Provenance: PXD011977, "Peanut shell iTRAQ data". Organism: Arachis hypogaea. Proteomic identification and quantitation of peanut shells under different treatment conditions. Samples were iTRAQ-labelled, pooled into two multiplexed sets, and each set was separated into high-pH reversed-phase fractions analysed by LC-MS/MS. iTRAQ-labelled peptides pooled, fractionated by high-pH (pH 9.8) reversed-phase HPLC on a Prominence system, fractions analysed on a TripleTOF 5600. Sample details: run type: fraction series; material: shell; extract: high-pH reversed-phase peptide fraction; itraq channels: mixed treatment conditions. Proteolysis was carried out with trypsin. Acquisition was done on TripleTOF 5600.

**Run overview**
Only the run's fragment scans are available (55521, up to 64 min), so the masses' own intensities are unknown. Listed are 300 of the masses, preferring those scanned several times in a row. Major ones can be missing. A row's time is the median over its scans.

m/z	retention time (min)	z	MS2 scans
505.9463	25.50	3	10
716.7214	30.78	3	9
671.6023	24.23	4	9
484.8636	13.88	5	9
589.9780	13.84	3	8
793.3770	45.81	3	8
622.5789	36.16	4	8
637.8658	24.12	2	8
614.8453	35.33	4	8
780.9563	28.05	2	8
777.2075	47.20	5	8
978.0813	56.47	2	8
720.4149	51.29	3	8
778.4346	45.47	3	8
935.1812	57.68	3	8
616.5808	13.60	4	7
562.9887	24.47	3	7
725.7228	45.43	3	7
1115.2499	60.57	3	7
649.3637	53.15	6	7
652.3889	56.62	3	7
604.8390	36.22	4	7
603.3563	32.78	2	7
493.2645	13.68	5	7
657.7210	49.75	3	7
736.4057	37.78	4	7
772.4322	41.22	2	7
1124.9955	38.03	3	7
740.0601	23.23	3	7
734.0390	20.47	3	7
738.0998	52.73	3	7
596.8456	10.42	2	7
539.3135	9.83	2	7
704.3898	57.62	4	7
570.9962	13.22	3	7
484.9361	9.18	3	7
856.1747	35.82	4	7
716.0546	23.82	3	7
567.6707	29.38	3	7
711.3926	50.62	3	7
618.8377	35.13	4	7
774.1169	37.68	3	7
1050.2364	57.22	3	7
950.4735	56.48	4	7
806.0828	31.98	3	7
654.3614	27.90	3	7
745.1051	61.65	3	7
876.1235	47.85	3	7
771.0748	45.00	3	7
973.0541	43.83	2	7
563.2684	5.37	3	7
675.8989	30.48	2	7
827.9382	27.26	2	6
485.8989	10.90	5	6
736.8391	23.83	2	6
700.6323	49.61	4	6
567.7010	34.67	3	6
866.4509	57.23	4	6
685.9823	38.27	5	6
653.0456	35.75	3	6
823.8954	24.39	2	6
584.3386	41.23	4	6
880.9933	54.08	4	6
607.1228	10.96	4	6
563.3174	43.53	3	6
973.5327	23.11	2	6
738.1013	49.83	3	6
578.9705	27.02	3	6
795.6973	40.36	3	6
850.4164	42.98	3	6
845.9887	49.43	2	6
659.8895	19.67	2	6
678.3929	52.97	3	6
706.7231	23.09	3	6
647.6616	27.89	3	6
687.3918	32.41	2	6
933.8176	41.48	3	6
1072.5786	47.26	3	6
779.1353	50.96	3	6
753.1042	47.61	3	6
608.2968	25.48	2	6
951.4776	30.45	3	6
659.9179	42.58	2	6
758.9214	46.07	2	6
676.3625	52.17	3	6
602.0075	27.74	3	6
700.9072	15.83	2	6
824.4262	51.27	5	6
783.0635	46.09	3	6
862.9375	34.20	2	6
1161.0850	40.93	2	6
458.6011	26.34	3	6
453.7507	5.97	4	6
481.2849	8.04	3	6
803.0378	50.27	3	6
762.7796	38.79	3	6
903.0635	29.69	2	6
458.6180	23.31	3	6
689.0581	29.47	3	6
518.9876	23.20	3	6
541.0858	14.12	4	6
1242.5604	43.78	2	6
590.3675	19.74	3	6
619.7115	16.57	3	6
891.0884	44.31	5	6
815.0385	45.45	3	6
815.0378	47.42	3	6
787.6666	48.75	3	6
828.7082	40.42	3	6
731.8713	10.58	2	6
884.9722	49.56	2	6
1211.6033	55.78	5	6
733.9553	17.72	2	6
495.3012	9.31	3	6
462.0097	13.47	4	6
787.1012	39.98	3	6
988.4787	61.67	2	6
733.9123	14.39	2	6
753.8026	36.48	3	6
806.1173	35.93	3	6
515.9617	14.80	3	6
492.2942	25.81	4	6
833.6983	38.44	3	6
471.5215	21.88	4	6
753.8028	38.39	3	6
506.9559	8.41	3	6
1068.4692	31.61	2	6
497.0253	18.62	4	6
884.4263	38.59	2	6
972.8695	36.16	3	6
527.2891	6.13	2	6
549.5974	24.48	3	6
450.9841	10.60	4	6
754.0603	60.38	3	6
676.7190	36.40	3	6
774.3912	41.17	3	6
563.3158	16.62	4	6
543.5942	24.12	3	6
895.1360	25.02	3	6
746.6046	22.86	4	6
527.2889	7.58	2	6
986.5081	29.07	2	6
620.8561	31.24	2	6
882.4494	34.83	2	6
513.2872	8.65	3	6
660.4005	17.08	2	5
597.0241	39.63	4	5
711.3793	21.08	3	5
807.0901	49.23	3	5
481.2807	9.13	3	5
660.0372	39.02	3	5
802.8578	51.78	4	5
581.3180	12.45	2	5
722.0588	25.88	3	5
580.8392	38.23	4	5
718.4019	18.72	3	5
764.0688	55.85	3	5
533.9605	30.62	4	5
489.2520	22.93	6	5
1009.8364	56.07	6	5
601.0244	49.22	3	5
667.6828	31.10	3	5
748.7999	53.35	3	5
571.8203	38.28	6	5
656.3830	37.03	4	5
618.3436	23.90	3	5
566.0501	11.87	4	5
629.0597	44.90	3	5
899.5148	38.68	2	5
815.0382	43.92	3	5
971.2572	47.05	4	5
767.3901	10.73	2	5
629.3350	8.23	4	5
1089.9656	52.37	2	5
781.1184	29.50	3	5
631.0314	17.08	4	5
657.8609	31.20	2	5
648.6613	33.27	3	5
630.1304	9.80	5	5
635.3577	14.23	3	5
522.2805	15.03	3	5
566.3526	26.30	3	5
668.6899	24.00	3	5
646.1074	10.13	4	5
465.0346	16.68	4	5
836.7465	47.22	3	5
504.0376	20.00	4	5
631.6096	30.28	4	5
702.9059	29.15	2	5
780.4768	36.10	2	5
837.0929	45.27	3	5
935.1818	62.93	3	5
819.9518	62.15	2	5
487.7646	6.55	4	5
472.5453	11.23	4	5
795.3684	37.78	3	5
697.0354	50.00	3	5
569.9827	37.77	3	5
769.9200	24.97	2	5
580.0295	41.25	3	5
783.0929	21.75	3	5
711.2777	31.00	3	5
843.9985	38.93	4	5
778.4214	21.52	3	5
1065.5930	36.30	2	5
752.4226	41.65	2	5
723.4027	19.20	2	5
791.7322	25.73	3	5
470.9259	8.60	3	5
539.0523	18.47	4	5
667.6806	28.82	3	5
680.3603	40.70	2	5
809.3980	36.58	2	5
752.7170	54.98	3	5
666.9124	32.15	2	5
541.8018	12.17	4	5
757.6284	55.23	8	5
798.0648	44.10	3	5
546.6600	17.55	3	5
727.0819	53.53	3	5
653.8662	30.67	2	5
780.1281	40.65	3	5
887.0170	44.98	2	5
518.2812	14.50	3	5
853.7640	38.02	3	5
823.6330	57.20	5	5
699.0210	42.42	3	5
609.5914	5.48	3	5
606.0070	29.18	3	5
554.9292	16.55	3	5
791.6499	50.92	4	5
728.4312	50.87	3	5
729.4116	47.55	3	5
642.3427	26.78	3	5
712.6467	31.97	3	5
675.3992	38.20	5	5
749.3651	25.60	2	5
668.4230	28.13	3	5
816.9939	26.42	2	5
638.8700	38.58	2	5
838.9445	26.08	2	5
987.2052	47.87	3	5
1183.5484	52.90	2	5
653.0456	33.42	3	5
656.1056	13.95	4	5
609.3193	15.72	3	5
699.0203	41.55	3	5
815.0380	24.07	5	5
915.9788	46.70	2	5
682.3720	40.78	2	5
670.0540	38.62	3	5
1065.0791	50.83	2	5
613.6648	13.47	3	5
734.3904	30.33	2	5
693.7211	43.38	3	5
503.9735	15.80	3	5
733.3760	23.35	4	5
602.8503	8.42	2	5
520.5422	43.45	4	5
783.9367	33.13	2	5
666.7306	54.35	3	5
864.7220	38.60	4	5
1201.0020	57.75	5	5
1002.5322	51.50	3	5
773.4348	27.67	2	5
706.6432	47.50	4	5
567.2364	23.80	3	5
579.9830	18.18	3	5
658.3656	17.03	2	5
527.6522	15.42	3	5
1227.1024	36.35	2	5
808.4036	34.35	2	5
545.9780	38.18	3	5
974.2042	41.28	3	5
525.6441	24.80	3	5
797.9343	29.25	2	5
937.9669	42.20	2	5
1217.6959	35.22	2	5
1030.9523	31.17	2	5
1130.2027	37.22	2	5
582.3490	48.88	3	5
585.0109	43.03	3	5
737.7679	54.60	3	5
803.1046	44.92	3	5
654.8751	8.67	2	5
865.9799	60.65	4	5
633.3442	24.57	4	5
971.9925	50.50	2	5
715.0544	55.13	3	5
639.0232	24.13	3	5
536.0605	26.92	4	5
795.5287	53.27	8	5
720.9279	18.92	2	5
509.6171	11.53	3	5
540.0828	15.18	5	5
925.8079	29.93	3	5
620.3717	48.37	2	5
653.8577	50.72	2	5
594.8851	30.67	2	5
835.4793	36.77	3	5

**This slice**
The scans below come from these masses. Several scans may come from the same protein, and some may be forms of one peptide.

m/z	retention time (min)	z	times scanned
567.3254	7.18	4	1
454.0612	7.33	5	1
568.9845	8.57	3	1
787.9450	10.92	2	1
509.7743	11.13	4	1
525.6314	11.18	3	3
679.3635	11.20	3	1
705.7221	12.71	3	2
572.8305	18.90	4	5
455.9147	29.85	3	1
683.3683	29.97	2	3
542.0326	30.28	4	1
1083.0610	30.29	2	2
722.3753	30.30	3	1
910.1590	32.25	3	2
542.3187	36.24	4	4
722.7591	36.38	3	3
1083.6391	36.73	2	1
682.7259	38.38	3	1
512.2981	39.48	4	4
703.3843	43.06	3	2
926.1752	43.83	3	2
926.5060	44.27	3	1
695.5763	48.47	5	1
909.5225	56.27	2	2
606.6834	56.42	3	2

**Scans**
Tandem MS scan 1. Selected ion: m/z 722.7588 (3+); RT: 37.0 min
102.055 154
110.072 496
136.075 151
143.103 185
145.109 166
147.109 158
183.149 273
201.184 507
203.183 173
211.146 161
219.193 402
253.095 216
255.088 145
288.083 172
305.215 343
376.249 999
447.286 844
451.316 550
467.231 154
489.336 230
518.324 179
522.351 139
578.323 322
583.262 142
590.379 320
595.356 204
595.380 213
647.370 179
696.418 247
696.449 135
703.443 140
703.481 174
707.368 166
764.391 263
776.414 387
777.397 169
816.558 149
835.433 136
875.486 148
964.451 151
Assignment: [+304.2054]-AITILSENNPLTGSK[+304.2054] (0.99)
Matched peaks: 102.055 [imm. E], 305.215 [tag ion], 376.249 [b_1], 451.316 [y_1], 489.336 [b_2], 590.379 [b_3], 595.380 [y_3], 696.418 [y_4], 816.558 [b_5]
Likely interfering peptide: [+304.2054]-AAMEGAEVGDDVLEHDPTAFHLESEMAK[+304.2054] [z=5] - 447.286 [b_2], 522.351 [y_2], 578.323 [b_3], 707.368 [b_4], 764.391 [b_5], 835.433 [b_6]

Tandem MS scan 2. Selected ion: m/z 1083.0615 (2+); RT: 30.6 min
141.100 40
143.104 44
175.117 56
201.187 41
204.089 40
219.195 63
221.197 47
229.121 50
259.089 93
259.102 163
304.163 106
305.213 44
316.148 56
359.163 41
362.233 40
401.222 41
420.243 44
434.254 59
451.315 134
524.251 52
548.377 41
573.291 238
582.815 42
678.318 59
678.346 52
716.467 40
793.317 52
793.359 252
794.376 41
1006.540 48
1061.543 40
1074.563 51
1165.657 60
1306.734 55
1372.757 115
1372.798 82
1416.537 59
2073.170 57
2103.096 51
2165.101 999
Assignment: [+304.2054]-EEDDPGLVMNFYK[+304.2054] (0.75)
Matched peaks: 305.213 [tag ion], 434.254 [b_1], 451.315 [y_1], 678.318 [b_3], 793.359 [b_4], 1006.540 [y_5], 1074.563 [parent-17^2+], 1372.757 [y_9], 2165.101 [parent]

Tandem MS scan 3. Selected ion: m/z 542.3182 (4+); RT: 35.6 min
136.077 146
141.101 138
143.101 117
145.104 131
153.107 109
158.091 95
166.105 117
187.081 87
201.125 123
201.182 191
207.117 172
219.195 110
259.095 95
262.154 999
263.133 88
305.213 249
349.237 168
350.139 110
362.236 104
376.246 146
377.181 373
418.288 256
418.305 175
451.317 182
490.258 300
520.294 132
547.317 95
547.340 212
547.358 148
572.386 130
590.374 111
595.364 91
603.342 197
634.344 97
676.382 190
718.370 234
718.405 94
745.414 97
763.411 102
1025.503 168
Same neutral mass as scan 1, at another charge. Recurring here: that scan's b_1, b_3 and y_1.
Assignment: [+304.2054]-AITILSENNPLTGSK[+304.2054] (0.90)
Matched peaks: 305.213 [tag ion], 376.246 [b_1], 451.317 [y_1], 590.374 [b_3], 595.364 [y_3]

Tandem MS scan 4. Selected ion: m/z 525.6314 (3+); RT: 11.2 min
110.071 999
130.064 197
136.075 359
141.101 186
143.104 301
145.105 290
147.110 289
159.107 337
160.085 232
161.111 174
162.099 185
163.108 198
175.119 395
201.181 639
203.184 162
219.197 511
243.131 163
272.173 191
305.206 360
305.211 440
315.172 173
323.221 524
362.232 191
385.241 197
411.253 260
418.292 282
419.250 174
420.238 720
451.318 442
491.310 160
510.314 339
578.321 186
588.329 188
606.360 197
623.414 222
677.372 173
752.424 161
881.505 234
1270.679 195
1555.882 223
Assignment: [+304.2054]-DVSAEEIVRPR (0.99)
Matched peaks: 175.119 [y_1], 272.173 [y_2], 305.211 [tag ion], 385.241 [y_6^2+], 411.253 [y_3-17], 420.238 [b_1], 491.310 [a_2], 510.314 [y_4-17], 578.321 [y_10^2+], 588.329 [b_3-18], 677.372 [b_4]

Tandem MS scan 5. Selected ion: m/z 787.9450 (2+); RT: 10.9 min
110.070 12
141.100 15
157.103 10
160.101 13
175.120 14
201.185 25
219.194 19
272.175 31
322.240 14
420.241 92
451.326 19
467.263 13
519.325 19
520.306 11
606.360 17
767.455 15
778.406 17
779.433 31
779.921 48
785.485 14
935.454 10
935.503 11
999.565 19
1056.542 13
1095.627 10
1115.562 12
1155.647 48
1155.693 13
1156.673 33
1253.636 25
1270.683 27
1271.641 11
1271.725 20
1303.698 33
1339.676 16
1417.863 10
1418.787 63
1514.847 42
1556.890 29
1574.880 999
The same neutral mass as scan 4, in a different charge state and at about the same time. Recurring here: scan 4's b_1, y_1 and y_2.
Assignment: [+304.2054]-DVSAEEIVRPR (0.90)
Matched peaks: 175.120 [y_1], 272.175 [y_2], 420.241 [b_1], 779.433 [parent-17^2+], 935.454 [b_6], 1155.647 [y_10], 1303.698 [b_9], 1574.880 [parent]

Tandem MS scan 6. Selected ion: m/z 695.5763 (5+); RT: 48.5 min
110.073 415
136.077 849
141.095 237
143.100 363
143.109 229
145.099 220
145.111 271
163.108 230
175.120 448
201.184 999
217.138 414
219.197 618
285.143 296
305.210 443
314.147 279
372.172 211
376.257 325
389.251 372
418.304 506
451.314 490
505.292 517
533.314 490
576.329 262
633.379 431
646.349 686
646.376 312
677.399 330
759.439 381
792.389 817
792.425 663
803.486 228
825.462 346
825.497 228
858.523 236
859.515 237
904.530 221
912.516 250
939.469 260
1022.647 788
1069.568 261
Assignment: [+304.2054]-LN[+0.9840]GK[+304.2054]PFSLSDAEYFVFHSPYNK[+304.2054] (0.70)
Matched peaks: 110.073 [imm. H], 136.077 [imm. Y], 305.210 [tag ion], 418.304 [b_1], 451.314 [y_1], 533.314 [b_2], 677.399 [b_7^2+], 825.462 [y_4], 912.516 [y_5], 1022.647 [b_4]

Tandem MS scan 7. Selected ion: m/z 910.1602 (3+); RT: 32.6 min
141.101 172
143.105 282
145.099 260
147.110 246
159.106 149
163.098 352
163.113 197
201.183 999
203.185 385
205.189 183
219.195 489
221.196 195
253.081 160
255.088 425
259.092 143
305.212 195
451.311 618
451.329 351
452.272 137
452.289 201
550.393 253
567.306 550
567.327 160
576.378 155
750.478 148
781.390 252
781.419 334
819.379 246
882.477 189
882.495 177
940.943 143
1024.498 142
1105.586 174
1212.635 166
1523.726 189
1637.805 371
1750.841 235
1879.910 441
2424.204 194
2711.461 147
Assignment: [+304.2054]-FDVDERDNVENIEVSIVK[+304.2054] (0.99)
Matched peaks: 305.212 [tag ion], 451.311 [y_1], 452.289 [b_1], 550.393 [y_2], 567.306 [b_2], 781.390 [b_4], 819.379 [b_11^2+], 1024.498 [b_15-18^2+], 1523.726 [b_10], 1750.841 [b_12], 1879.910 [b_13]

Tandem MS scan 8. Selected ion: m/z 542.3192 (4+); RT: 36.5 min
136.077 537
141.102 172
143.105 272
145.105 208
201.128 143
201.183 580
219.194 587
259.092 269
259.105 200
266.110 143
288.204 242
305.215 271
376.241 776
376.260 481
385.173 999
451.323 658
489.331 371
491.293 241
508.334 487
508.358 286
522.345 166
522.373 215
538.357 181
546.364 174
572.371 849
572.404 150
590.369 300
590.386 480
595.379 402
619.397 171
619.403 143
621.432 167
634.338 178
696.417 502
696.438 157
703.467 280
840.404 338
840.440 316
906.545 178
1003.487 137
Same neutral mass as scan 1, in a different charge state and at about the same time. The peaks in common include scan 1's b_2, b_3, y_1, y_3 and y_4.
Assignment: [+304.2054]-AITILSENNPLTGSK[+304.2054] (0.99)
Matched peaks: 305.215 [tag ion], 451.323 [y_1], 489.331 [b_2], 538.357 [y_2], 572.371 [b_3-18], 590.386 [b_3], 595.379 [y_3], 696.417 [y_4], 703.467 [b_4], 906.545 [y_6]

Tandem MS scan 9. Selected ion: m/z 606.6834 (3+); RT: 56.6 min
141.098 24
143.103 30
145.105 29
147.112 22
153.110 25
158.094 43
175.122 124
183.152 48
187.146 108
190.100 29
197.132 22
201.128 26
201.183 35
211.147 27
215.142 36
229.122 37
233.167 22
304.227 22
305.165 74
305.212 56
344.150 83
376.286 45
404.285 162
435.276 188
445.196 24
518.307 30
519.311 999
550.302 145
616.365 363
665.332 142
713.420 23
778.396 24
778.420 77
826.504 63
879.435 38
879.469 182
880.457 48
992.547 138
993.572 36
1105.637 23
Assignment: [+304.2054]-VDPPILTLDDLFR (0.99)
Matched peaks: 158.094 [y_1-17], 175.122 [y_1], 183.152 [int(PI-28)], 187.146 [int(LT-28)], 197.132 [int(LT-18)], 201.128 [int(LD-28)], 211.147 [int(PI)], 215.142 [int(LT)], 229.122 [int(LD)], 305.165 [y_2-17], 344.150 [int(LDD)], 376.286 [a_1], 404.285 [b_1], 435.276 [y_3], 445.196 [int(TLDD)], 519.311 [b_2], 550.302 [y_4], 616.365 [b_3], 665.332 [y_5], 713.420 [b_4], 778.420 [y_6], 826.504 [b_5], 879.469 [y_7], 992.547 [y_8], 1105.637 [y_9]

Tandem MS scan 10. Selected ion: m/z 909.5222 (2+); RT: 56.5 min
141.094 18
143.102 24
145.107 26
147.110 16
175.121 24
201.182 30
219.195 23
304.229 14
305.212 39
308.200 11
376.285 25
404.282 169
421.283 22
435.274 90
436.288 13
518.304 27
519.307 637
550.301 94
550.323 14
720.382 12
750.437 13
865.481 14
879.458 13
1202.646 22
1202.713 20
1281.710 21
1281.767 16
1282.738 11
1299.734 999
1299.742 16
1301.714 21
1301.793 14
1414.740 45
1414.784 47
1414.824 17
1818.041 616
The same neutral mass as scan 9, in a different charge state and at about the same time. The peaks in common include that scan's b_1, b_2, y_1, y_3, y_4 and y_7.
Assignment: [+304.2054]-VDPPILTLDDLFR (0.99)
Matched peaks: 175.121 [y_1], 305.212 [tag ion], 308.200 [int(PPI)], 376.285 [a_1], 404.282 [b_1], 421.283 [int(PPIL)], 435.274 [y_3], 519.307 [b_2], 550.301 [y_4], 879.458 [y_7], 1281.710 [y_11-18], 1299.734 [y_11], 1414.740 [y_12], 1818.041 [parent]

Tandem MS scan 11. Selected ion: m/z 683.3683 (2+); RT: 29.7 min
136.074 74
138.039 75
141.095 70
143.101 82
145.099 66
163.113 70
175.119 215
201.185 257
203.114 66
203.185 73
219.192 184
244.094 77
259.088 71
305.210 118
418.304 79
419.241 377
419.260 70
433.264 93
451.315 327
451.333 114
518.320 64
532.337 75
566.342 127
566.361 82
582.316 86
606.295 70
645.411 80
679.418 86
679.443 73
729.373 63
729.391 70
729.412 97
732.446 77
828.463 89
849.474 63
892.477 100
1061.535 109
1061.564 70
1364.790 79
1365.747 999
Assignment: [+304.2054]-ADDLEVMLR (0.70)
Matched peaks: 175.119 [y_1], 305.210 [tag ion], 419.241 [y_3], 518.320 [y_4], 606.295 [b_3]

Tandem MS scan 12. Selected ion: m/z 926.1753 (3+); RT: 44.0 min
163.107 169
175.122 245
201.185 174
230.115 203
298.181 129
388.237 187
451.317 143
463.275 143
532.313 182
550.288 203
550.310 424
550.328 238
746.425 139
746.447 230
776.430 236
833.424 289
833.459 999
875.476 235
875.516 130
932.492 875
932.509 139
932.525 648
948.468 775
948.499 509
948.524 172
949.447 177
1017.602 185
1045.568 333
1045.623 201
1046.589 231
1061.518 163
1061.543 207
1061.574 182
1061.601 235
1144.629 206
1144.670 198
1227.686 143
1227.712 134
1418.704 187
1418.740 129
Assignment: [+304.2054]-GTSPVEGIVTLTQQLN[+0.9840]GSTTVNVR (0.99)
Matched peaks: 175.122 [y_1], 230.115 [int(TQ)], 388.237 [y_3], 463.275 [b_2], 532.313 [b_3-18], 550.310 [b_3], 746.425 [b_5], 776.430 [y_7], 833.459 [y_8], 875.476 [b_6], 932.492 [b_7], 948.468 [y_9], 1045.568 [b_8], 1061.574 [y_10], 1144.670 [b_9], 1227.686 [b_10-18], 1418.740 [y_13]

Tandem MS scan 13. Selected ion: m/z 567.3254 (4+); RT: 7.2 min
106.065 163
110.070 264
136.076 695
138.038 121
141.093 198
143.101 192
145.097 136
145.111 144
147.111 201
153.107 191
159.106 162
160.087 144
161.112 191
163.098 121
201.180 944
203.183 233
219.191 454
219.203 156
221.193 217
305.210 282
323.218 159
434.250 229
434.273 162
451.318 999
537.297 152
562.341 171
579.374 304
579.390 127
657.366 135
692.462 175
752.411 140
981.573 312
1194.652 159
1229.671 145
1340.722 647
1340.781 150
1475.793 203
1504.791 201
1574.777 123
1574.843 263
Assignment: [+304.2054]-EK[+304.2054]N[+0.9840]GSSQYAIQK[+304.2054] (0.90)
Matched peaks: 136.076 [imm. Y], 305.210 [tag ion], 434.250 [b_1], 451.318 [y_1], 562.341 [y_2-17], 579.374 [y_2], 692.462 [y_3], 752.411 [b_8^2+], 981.573 [b_3], 1194.652 [b_6-18], 1340.722 [b_7], 1574.843 [b_9]

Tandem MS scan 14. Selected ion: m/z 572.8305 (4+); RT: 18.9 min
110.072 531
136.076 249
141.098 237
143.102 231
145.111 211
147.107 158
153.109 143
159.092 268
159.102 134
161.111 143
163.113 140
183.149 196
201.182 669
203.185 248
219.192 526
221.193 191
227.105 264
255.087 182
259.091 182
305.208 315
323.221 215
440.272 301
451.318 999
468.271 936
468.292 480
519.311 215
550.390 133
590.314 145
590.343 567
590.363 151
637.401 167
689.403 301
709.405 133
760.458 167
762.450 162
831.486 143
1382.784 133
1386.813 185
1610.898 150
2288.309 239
Assignment: [+304.2054]-YPILDNRPIHQWK[+304.2054] (0.98)
Matched peaks: 110.072 [imm. H], 136.076 [imm. Y], 159.092 [imm. W], 440.272 [a_1], 451.318 [y_1], 468.271 [b_1], 637.401 [y_2], 762.450 [b_10^2+], 1382.784 [y_8], 1386.813 [b_9], 1610.898 [y_10], 2288.309 [parent]

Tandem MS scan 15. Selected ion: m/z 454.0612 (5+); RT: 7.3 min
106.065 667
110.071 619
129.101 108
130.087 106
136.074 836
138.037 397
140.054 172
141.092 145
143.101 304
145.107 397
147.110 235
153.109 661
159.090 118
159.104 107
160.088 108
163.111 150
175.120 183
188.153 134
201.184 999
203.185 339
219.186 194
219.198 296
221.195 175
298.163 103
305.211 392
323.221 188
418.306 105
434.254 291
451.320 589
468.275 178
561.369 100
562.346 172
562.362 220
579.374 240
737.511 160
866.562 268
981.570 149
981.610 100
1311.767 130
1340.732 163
The same neutral mass as scan 13, in a different charge state and at about the same time. Shared peaks include scan 13's b_1, b_3, b_7, y_1 and y_2.
Assignment: [+304.2054]-EK[+304.2054]N[+0.9840]GSSQYAIQK[+304.2054] (0.90)
Matched peaks: 136.074 [imm. Y], 305.211 [tag ion], 434.254 [b_1], 451.320 [y_1], 561.369 [y_2-18], 562.346 [y_2-17], 579.374 [y_2], 866.562 [b_2], 981.570 [b_3], 1340.732 [b_7]

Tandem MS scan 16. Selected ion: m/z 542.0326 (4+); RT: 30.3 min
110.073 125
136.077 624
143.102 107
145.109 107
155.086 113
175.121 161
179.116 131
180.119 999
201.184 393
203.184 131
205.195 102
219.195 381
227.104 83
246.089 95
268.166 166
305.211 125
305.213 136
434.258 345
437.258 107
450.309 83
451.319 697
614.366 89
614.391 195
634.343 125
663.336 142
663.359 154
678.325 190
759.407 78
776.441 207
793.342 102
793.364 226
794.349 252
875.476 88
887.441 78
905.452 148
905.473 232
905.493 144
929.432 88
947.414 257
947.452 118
Assignment: [+304.2054]-EEDDPGLVMNFYK[+304.2054] (0.99)
Matched peaks: 136.077 [imm. Y], 268.166 [int(PGL)], 305.213 [tag ion], 434.258 [b_1], 451.319 [y_1], 614.391 [y_2], 678.325 [b_3], 793.342 [b_4], 875.476 [y_4], 929.432 [b_6-18], 947.414 [b_6]

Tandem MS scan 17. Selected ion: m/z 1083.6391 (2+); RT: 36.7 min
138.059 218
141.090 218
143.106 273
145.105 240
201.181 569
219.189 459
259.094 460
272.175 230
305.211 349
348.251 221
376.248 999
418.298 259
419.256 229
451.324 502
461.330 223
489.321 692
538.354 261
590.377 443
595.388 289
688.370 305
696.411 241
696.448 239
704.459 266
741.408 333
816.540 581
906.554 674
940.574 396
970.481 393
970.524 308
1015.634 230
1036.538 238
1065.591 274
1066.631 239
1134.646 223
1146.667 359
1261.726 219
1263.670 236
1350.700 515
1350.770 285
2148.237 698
The same neutral mass as scan 1, in a different charge state and at about the same time. Shared peaks include that scan's b_1, b_3, b_5, y_1 and y_4.
Assignment: [+304.2054]-AITILSENNPLTGSK[+304.2054] (0.99)
Matched peaks: 305.211 [tag ion], 348.251 [a_1], 376.248 [b_1], 451.324 [y_1], 461.330 [a_2], 538.354 [y_2], 590.377 [b_3], 696.411 [y_4], 816.540 [b_5], 906.554 [y_6], 1134.646 [y_8], 1146.667 [b_8], 1263.670 [y_9], 1350.700 [y_10]

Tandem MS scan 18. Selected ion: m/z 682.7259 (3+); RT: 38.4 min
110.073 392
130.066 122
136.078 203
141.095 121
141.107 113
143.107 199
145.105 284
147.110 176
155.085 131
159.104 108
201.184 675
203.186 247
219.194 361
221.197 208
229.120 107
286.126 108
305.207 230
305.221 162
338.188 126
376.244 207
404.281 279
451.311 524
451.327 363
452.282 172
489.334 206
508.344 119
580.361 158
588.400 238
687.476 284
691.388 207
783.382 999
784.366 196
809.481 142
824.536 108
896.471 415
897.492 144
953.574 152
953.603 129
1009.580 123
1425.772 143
Assignment: [+304.2054]-ALVVHELEDDLGK[+304.2054] (0.99)
Matched peaks: 110.073 [imm. H], 376.244 [b_1], 451.311 [y_1], 489.334 [b_2], 508.344 [y_2], 588.400 [b_3], 687.476 [b_4], 824.536 [b_5], 953.574 [b_6], 1425.772 [b_10]

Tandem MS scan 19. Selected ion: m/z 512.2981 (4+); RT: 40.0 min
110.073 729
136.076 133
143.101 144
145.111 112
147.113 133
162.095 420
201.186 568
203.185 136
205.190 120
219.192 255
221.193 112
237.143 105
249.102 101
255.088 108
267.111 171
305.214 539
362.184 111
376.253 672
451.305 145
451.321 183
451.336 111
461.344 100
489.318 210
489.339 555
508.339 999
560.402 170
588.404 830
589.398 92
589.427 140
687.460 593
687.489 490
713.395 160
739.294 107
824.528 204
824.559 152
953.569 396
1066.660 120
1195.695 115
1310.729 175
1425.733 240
The same neutral mass as scan 18, in a different charge state, but 2 min later. Shared peaks include scan 18's b_1, b_2, b_3, b_4, b_5, b_6, y_1 and y_2.
Assignment: [+304.2054]-ALVVHELEDDLGK[+304.2054] (0.99)
Matched peaks: 110.073 [imm. H], 267.111 [int(HE)], 305.214 [tag ion], 376.253 [b_1], 451.321 [y_1], 461.344 [a_2], 489.339 [b_2], 508.339 [y_2], 560.402 [a_3], 588.404 [b_3], 687.460 [b_4], 824.528 [b_5], 953.569 [b_6], 1066.660 [b_7], 1195.695 [b_8], 1310.729 [b_9], 1425.733 [b_10]

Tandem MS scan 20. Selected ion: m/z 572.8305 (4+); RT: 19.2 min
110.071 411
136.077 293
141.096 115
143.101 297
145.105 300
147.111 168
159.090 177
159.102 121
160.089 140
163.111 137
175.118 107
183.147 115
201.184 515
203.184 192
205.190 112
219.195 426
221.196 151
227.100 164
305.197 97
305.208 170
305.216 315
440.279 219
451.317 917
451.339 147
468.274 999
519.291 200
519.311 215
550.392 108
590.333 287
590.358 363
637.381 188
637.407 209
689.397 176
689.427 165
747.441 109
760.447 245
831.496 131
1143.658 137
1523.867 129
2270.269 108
The same precursor as scan 14 and at about the same time. The peaks in common include that scan's b_1, y_1 and y_2.
Assignment: [+304.2054]-YPILDNRPIHQWK[+304.2054] (0.90)
Matched peaks: 110.071 [imm. H], 136.077 [imm. Y], 159.090 [imm. W], 440.279 [a_1], 451.317 [y_1], 468.274 [b_1], 637.407 [y_2], 747.441 [y_3-18], 1523.867 [b_10]

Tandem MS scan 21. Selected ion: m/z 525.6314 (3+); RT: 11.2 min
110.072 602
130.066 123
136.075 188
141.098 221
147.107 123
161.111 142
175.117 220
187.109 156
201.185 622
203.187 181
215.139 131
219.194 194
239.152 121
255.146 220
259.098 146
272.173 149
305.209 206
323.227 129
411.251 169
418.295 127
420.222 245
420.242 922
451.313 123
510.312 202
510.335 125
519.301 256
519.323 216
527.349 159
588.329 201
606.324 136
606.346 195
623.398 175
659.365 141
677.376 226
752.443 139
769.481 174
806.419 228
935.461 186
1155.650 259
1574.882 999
The same precursor as scan 4 and at about the same time. The peaks in common include that scan's b_1, b_4, y_1 and y_2.
Assignment: [+304.2054]-DVSAEEIVRPR (0.99)
Matched peaks: 175.117 [y_1], 187.109 [int(VS)], 255.146 [y_2-17], 272.173 [y_2], 411.251 [y_3-17], 420.242 [b_1], 510.312 [y_4-17], 519.301 [b_2], 527.349 [y_4], 588.329 [b_3-18], 606.346 [b_3], 623.398 [y_5-17], 659.365 [b_4-18], 677.376 [b_4], 752.443 [y_6-17], 769.481 [y_6], 806.419 [b_5], 935.461 [b_6], 1155.650 [y_10], 1574.882 [parent]

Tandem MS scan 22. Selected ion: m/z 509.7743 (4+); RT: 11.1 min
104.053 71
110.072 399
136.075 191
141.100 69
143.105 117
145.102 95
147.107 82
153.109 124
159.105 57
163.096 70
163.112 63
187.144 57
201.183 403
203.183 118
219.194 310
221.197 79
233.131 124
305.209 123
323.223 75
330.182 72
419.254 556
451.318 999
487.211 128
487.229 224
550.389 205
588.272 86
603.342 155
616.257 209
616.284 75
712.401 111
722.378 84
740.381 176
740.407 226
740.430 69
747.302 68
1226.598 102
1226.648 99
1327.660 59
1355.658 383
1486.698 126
Assignment: [+304.2054]-NPSHPPYEEMVK[+304.2054] (0.99)
Matched peaks: 104.053 [imm. M], 110.072 [imm. H], 136.075 [imm. Y], 419.254 [b_1], 451.318 [y_1], 550.389 [y_2], 603.342 [b_3], 722.378 [b_4-18], 740.407 [b_4], 747.302 [int(PPYEEM)], 1226.598 [b_8], 1327.660 [a_9], 1355.658 [b_9], 1486.698 [b_10]

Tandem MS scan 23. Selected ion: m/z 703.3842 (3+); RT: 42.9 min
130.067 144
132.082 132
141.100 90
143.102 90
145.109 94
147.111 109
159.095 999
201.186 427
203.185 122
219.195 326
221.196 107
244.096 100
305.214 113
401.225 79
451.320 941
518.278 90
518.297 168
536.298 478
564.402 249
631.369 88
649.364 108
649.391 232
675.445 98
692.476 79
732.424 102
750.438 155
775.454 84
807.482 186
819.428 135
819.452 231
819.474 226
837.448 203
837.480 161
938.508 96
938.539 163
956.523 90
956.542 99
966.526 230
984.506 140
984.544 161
Assignment: [+304.2054]-SGSITSFWMDQIK[+304.2054] (0.99)
Matched peaks: 244.096 [int(DQ)], 305.214 [tag ion], 451.320 [y_1], 518.297 [b_3-18], 536.298 [b_3], 564.402 [y_2], 631.369 [b_4-18], 649.391 [b_4], 675.445 [y_3-17], 732.424 [b_5-18], 750.438 [b_5], 807.482 [y_4], 819.452 [b_6-18], 837.448 [b_6], 938.539 [y_5], 956.542 [a_7], 966.526 [b_7-18], 984.544 [b_7]

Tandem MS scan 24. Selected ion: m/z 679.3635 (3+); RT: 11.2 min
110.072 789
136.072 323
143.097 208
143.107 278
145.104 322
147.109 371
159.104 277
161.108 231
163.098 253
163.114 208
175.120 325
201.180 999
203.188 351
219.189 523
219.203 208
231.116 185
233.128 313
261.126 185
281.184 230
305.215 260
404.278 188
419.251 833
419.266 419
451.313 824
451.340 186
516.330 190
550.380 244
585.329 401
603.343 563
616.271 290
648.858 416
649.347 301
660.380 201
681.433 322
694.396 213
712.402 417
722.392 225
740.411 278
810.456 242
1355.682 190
The same neutral mass as scan 22, at another charge and at about the same time. The peaks in common include scan 22's b_1, b_3, b_4, y_1 and y_2.
Assignment: [+304.2054]-NPSHPPYEEMVK[+304.2054] (0.99)
Matched peaks: 110.072 [imm. H], 136.072 [imm. Y], 419.251 [b_1], 451.313 [y_1], 550.380 [y_2], 585.329 [b_3-18], 603.343 [b_3], 681.433 [y_3], 722.392 [b_4-18], 740.411 [b_4], 810.456 [y_4]

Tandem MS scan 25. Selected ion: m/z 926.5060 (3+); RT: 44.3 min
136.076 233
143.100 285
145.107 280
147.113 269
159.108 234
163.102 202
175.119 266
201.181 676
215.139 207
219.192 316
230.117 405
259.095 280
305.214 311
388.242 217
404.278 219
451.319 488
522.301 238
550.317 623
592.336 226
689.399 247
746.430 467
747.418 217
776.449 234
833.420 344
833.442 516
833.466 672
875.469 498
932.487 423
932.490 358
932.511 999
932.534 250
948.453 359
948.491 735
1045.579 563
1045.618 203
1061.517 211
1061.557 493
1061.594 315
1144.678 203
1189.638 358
Assignment: [+304.2054]-GTSPVEGIVTLTQQLN[+0.9840]GSTTVNVR selected as M+1 (0.80); alternatively [+304.2054]-GTSPVEGIVTLTQQ[+0.9840]LN[+0.9840]GSTTVNVR (0.05)
Matched peaks, taking the likeliest candidate: 175.119 [y_1], 305.214 [tag ion], 550.317 [b_3], 689.399 [y_6], 746.430 [b_5], 833.442 [y_8], 875.469 [b_6], 932.490 [b_7], 948.491 [y_9], 1045.579 [b_8], 1061.557 [y_10], 1189.638 [y_11]

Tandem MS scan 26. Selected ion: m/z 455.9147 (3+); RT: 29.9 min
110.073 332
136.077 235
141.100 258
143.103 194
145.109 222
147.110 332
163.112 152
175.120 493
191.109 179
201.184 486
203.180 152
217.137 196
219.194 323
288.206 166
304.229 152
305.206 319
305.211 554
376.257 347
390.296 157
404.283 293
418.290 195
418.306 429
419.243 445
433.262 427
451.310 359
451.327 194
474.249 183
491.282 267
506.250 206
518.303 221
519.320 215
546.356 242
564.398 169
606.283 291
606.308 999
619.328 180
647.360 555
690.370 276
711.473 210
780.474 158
Assignment: [+304.2054]-ADDLEVMLR (0.99)
Matched peaks: 175.120 [y_1], 288.206 [y_2], 376.257 [b_1], 419.243 [y_3], 491.282 [b_2], 606.308 [b_3], 647.360 [y_5]

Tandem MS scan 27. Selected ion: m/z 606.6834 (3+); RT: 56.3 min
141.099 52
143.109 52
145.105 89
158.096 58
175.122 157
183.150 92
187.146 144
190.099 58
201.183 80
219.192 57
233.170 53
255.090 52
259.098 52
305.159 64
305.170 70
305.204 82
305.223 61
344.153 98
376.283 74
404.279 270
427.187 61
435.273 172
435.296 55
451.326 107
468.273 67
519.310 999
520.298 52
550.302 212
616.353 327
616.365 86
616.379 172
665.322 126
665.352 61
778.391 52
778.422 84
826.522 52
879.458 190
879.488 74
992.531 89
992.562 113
The same precursor as scan 9 and at about the same time. Shared peaks include scan 9's b_3, y_1, y_3, y_4, y_5, y_6, y_7 and y_8.
Assignment: [+304.2054]-VDPPILTLDDLFR (0.99)
Matched peaks: 158.096 [y_1-17], 175.122 [y_1], 305.159 [y_2-17], 376.283 [a_1], 404.279 [b_1], 435.273 [y_3], 519.310 [b_2], 550.302 [y_4], 616.365 [b_3], 665.322 [y_5], 778.422 [y_6], 879.458 [y_7], 992.531 [y_8]

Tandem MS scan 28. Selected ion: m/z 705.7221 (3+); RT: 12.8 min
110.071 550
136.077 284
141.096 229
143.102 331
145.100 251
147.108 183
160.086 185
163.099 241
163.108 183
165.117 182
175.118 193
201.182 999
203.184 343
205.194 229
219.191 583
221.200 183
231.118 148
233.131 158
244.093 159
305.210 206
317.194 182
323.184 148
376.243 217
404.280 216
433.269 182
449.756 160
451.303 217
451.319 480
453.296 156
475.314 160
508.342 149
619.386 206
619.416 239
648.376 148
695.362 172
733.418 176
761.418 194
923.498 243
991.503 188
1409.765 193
Assignment: [+304.2054]-FNEQVSVGSNEPAK[+304.2054] selected as M+1 (0.25); alternatively [+304.2054]-VAYRLM[+15.9949]APMGNRIFR (0.10)
Another sequence also explains some of the peaks.
Matched peaks, taking the likeliest candidate: 451.319 [y_1], 619.416 [y_3], 695.362 [b_3], 991.503 [b_6-18]

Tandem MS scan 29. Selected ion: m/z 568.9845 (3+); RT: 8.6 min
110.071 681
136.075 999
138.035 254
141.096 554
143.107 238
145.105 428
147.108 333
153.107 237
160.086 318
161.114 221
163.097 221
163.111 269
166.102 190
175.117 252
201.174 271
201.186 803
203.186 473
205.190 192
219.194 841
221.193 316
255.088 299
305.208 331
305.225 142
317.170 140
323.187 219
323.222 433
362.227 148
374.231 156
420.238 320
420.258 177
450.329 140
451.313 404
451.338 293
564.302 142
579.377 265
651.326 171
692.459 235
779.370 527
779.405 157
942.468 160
Against scan 15, this peptide measures about 561.34 Da lighter. Recurring here: that scan's y_1 and y_2. Shifted by that mass: scan 15's b_3 to 420.238 (b_1 here).
Assignment: [+304.2054]-N[+0.9840]GSSQYAIQK[+304.2054] (0.99)
Matched peaks: 136.075 [imm. Y], 420.238 [b_1], 451.313 [y_1], 564.302 [b_3], 579.377 [y_2], 651.326 [b_4], 692.459 [y_3], 779.370 [b_5]

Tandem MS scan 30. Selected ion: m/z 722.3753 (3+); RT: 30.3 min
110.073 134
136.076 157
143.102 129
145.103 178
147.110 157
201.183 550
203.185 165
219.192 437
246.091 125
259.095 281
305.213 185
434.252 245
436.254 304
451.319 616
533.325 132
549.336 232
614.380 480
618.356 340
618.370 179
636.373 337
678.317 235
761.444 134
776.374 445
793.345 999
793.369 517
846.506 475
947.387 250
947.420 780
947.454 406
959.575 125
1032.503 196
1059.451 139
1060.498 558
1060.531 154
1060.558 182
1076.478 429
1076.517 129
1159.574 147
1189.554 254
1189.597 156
Same neutral mass as scan 16, at another charge and at about the same time. The peaks in common include scan 16's b_1, b_3, b_4, b_6, y_1 and y_2.
Assignment: [+304.2054]-EEDDPGLVMNFYK[+304.2054] (0.99)
Matched peaks: 136.076 [imm. Y], 305.213 [tag ion], 434.252 [b_1], 451.319 [y_1], 614.380 [y_2], 678.317 [b_3], 761.444 [y_3], 793.345 [b_4], 947.420 [b_6], 1032.503 [a_7], 1060.498 [b_7], 1159.574 [b_8]

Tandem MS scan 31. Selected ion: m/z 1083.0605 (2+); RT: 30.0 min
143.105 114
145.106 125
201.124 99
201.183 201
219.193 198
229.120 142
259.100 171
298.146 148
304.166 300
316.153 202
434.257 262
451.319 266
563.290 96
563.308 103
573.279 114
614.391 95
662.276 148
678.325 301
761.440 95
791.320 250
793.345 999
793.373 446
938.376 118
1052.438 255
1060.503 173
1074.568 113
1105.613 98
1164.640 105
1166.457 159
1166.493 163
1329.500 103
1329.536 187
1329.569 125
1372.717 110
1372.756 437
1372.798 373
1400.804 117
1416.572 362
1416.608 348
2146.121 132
The same neutral mass as scan 30, in a different charge state and at about the same time. Recurring here: that scan's b_1, b_3, b_4, b_7, y_1, y_2 and y_3.
Assignment: [+304.2054]-EEDDPGLVMNFYK[+304.2054] (0.99)
Matched peaks: 434.257 [b_1], 451.319 [y_1], 563.290 [b_2], 614.391 [y_2], 678.325 [b_3], 761.440 [y_3], 793.345 [b_4], 1060.503 [b_7], 1105.613 [y_6], 1372.756 [y_9]

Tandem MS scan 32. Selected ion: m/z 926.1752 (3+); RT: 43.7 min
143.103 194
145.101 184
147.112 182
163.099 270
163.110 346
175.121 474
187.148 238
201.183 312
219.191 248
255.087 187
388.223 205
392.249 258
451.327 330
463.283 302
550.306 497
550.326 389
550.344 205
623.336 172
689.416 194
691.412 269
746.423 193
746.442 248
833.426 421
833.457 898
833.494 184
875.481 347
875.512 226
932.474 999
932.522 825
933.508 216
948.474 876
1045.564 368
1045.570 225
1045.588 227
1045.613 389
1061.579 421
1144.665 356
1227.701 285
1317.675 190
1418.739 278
The same precursor as scan 12 and at about the same time. The peaks in common include that scan's b_6, b_8, b_9, y_1, y_8, y_9, y_10 and y_13.
Assignment: [+304.2054]-GTSPVEGIVTLTQQLN[+0.9840]GSTTVNVR (0.98)
Matched peaks: 175.121 [y_1], 388.223 [y_3], 463.283 [b_2], 550.306 [b_3], 746.442 [b_5], 833.457 [y_8], 875.481 [b_6], 948.474 [y_9], 1045.588 [b_8], 1061.579 [y_10], 1144.665 [b_9], 1227.701 [b_10-18], 1317.675 [y_12], 1418.739 [y_13]

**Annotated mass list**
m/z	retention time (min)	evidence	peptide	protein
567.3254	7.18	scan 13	[+304.2054]-EK[+304.2054]N[+0.9840]GSSQYAIQK[+304.2054]	H15 domain-containing protein (A0A445CKB3)
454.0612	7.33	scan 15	[+304.2054]-EK[+304.2054]N[+0.9840]GSSQYAIQK[+304.2054]	H15 domain-containing protein (A0A445CKB3)
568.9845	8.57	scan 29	[+304.2054]-N[+0.9840]GSSQYAIQK[+304.2054]	H15 domain-containing protein (A0A445CKB3)
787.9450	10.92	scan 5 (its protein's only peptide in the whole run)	[+304.2054]-DVSAEEIVRPR	Ubiquitin carboxyl-terminal hydrolase (A0A445BYR5) (rests on one peptide)
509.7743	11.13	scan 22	[+304.2054]-NPSHPPYEEMVK[+304.2054]	H15 domain-containing protein (A0A445CKB3)
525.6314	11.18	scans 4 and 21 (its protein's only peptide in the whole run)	[+304.2054]-DVSAEEIVRPR	Ubiquitin carboxyl-terminal hydrolase (A0A445BYR5) (rests on one peptide)
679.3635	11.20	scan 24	[+304.2054]-NPSHPPYEEMVK[+304.2054]	H15 domain-containing protein (A0A445CKB3)
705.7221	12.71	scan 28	[+304.2054]-FNEQVSVGSNEPAK[+304.2054] selected as M+1 (only a guess)	SAP domain-containing protein (A0A445B8P8), if the peptide is right
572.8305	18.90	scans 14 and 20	[+304.2054]-YPILDNRPIHQWK[+304.2054]	SAP domain-containing protein (A0A445B8P8)
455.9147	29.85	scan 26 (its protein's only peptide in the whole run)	[+304.2054]-ADDLEVMLR	GH10 domain-containing protein (A0A444YVW6) (rests on one peptide)
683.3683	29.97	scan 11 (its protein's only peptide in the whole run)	[+304.2054]-ADDLEVMLR (uncertain)	GH10 domain-containing protein (A0A444YVW6), if the peptide is right (rests on one peptide)
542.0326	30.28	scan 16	[+304.2054]-EEDDPGLVMNFYK[+304.2054]	Peroxidase (A0A445AXI7)
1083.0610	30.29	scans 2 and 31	[+304.2054]-EEDDPGLVMNFYK[+304.2054]	Peroxidase (A0A445AXI7)
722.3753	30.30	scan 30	[+304.2054]-EEDDPGLVMNFYK[+304.2054]	Peroxidase (A0A445AXI7)
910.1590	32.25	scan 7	[+304.2054]-FDVDERDNVENIEVSIVK[+304.2054]	SAP domain-containing protein (A0A445B8P8)
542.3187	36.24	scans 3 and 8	[+304.2054]-AITILSENNPLTGSK[+304.2054]	Peroxidase (A0A445AXI7)
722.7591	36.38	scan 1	[+304.2054]-AITILSENNPLTGSK[+304.2054]	Peroxidase (A0A445AXI7)
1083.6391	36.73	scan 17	[+304.2054]-AITILSENNPLTGSK[+304.2054]	Peroxidase (A0A445AXI7)
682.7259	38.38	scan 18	[+304.2054]-ALVVHELEDDLGK[+304.2054]	Superoxide dismutase [Cu-Zn] (A0A445BW45)
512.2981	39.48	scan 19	[+304.2054]-ALVVHELEDDLGK[+304.2054]	Superoxide dismutase [Cu-Zn] (A0A445BW45)
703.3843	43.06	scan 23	[+304.2054]-SGSITSFWMDQIK[+304.2054]	SAP domain-containing protein (A0A445B8P8)
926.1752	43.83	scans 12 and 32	[+304.2054]-GTSPVEGIVTLTQQLN[+0.9840]GSTTVNVR	Superoxide dismutase [Cu-Zn] (A0A445BW45)
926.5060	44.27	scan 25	[+304.2054]-GTSPVEGIVTLTQQLN[+0.9840]GSTTVNVR selected as M+1 (modification uncertain)	Superoxide dismutase [Cu-Zn] (A0A445BW45)
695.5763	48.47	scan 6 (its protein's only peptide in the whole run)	[+304.2054]-LN[+0.9840]GK[+304.2054]PFSLSDAEYFVFHSPYNK[+304.2054] (uncertain)	Hydroxymethylglutaryl-CoA synthase (A0A444Z990), if the peptide is right (rests on one peptide)
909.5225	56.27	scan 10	[+304.2054]-VDPPILTLDDLFR	SAP domain-containing protein (A0A445B8P8)
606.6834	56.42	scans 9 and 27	[+304.2054]-VDPPILTLDDLFR	SAP domain-containing protein (A0A445B8P8)

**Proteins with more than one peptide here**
- Scans 1, 3, 8, 16, 17, 30 and 31: 2 peptides of Peroxidase (Ahy_A01g000803, A0A445AXI7). These scans cover residues 24-36 and 301-315 of its 335 residues. Scan 2 may belong here too.
- Scans 7, 9, 10, 14, 20, 23 and 27: 4 peptides of SAP domain-containing protein (Ahy_A10g050154, A0A445B8P8). These scans cover residues 6-18, 405-422, 557-569 and 688-700 of its 731 residues. Scan 28 may belong here too.
- Scans 12, 18, 19, 25 and 32: 2 peptides of Superoxide dismutase [Cu-Zn] (Ahy_A08g039384, A0A445BW45). These scans cover residues 48-71 and 153-165 of its 191 residues.
- Scans 13, 15, 22, 24 and 29: 3 peptides of H15 domain-containing protein (Ahy_A06g026377, A0A445CKB3). These scans cover residues 55-66 and 74-85 of its 299 residues.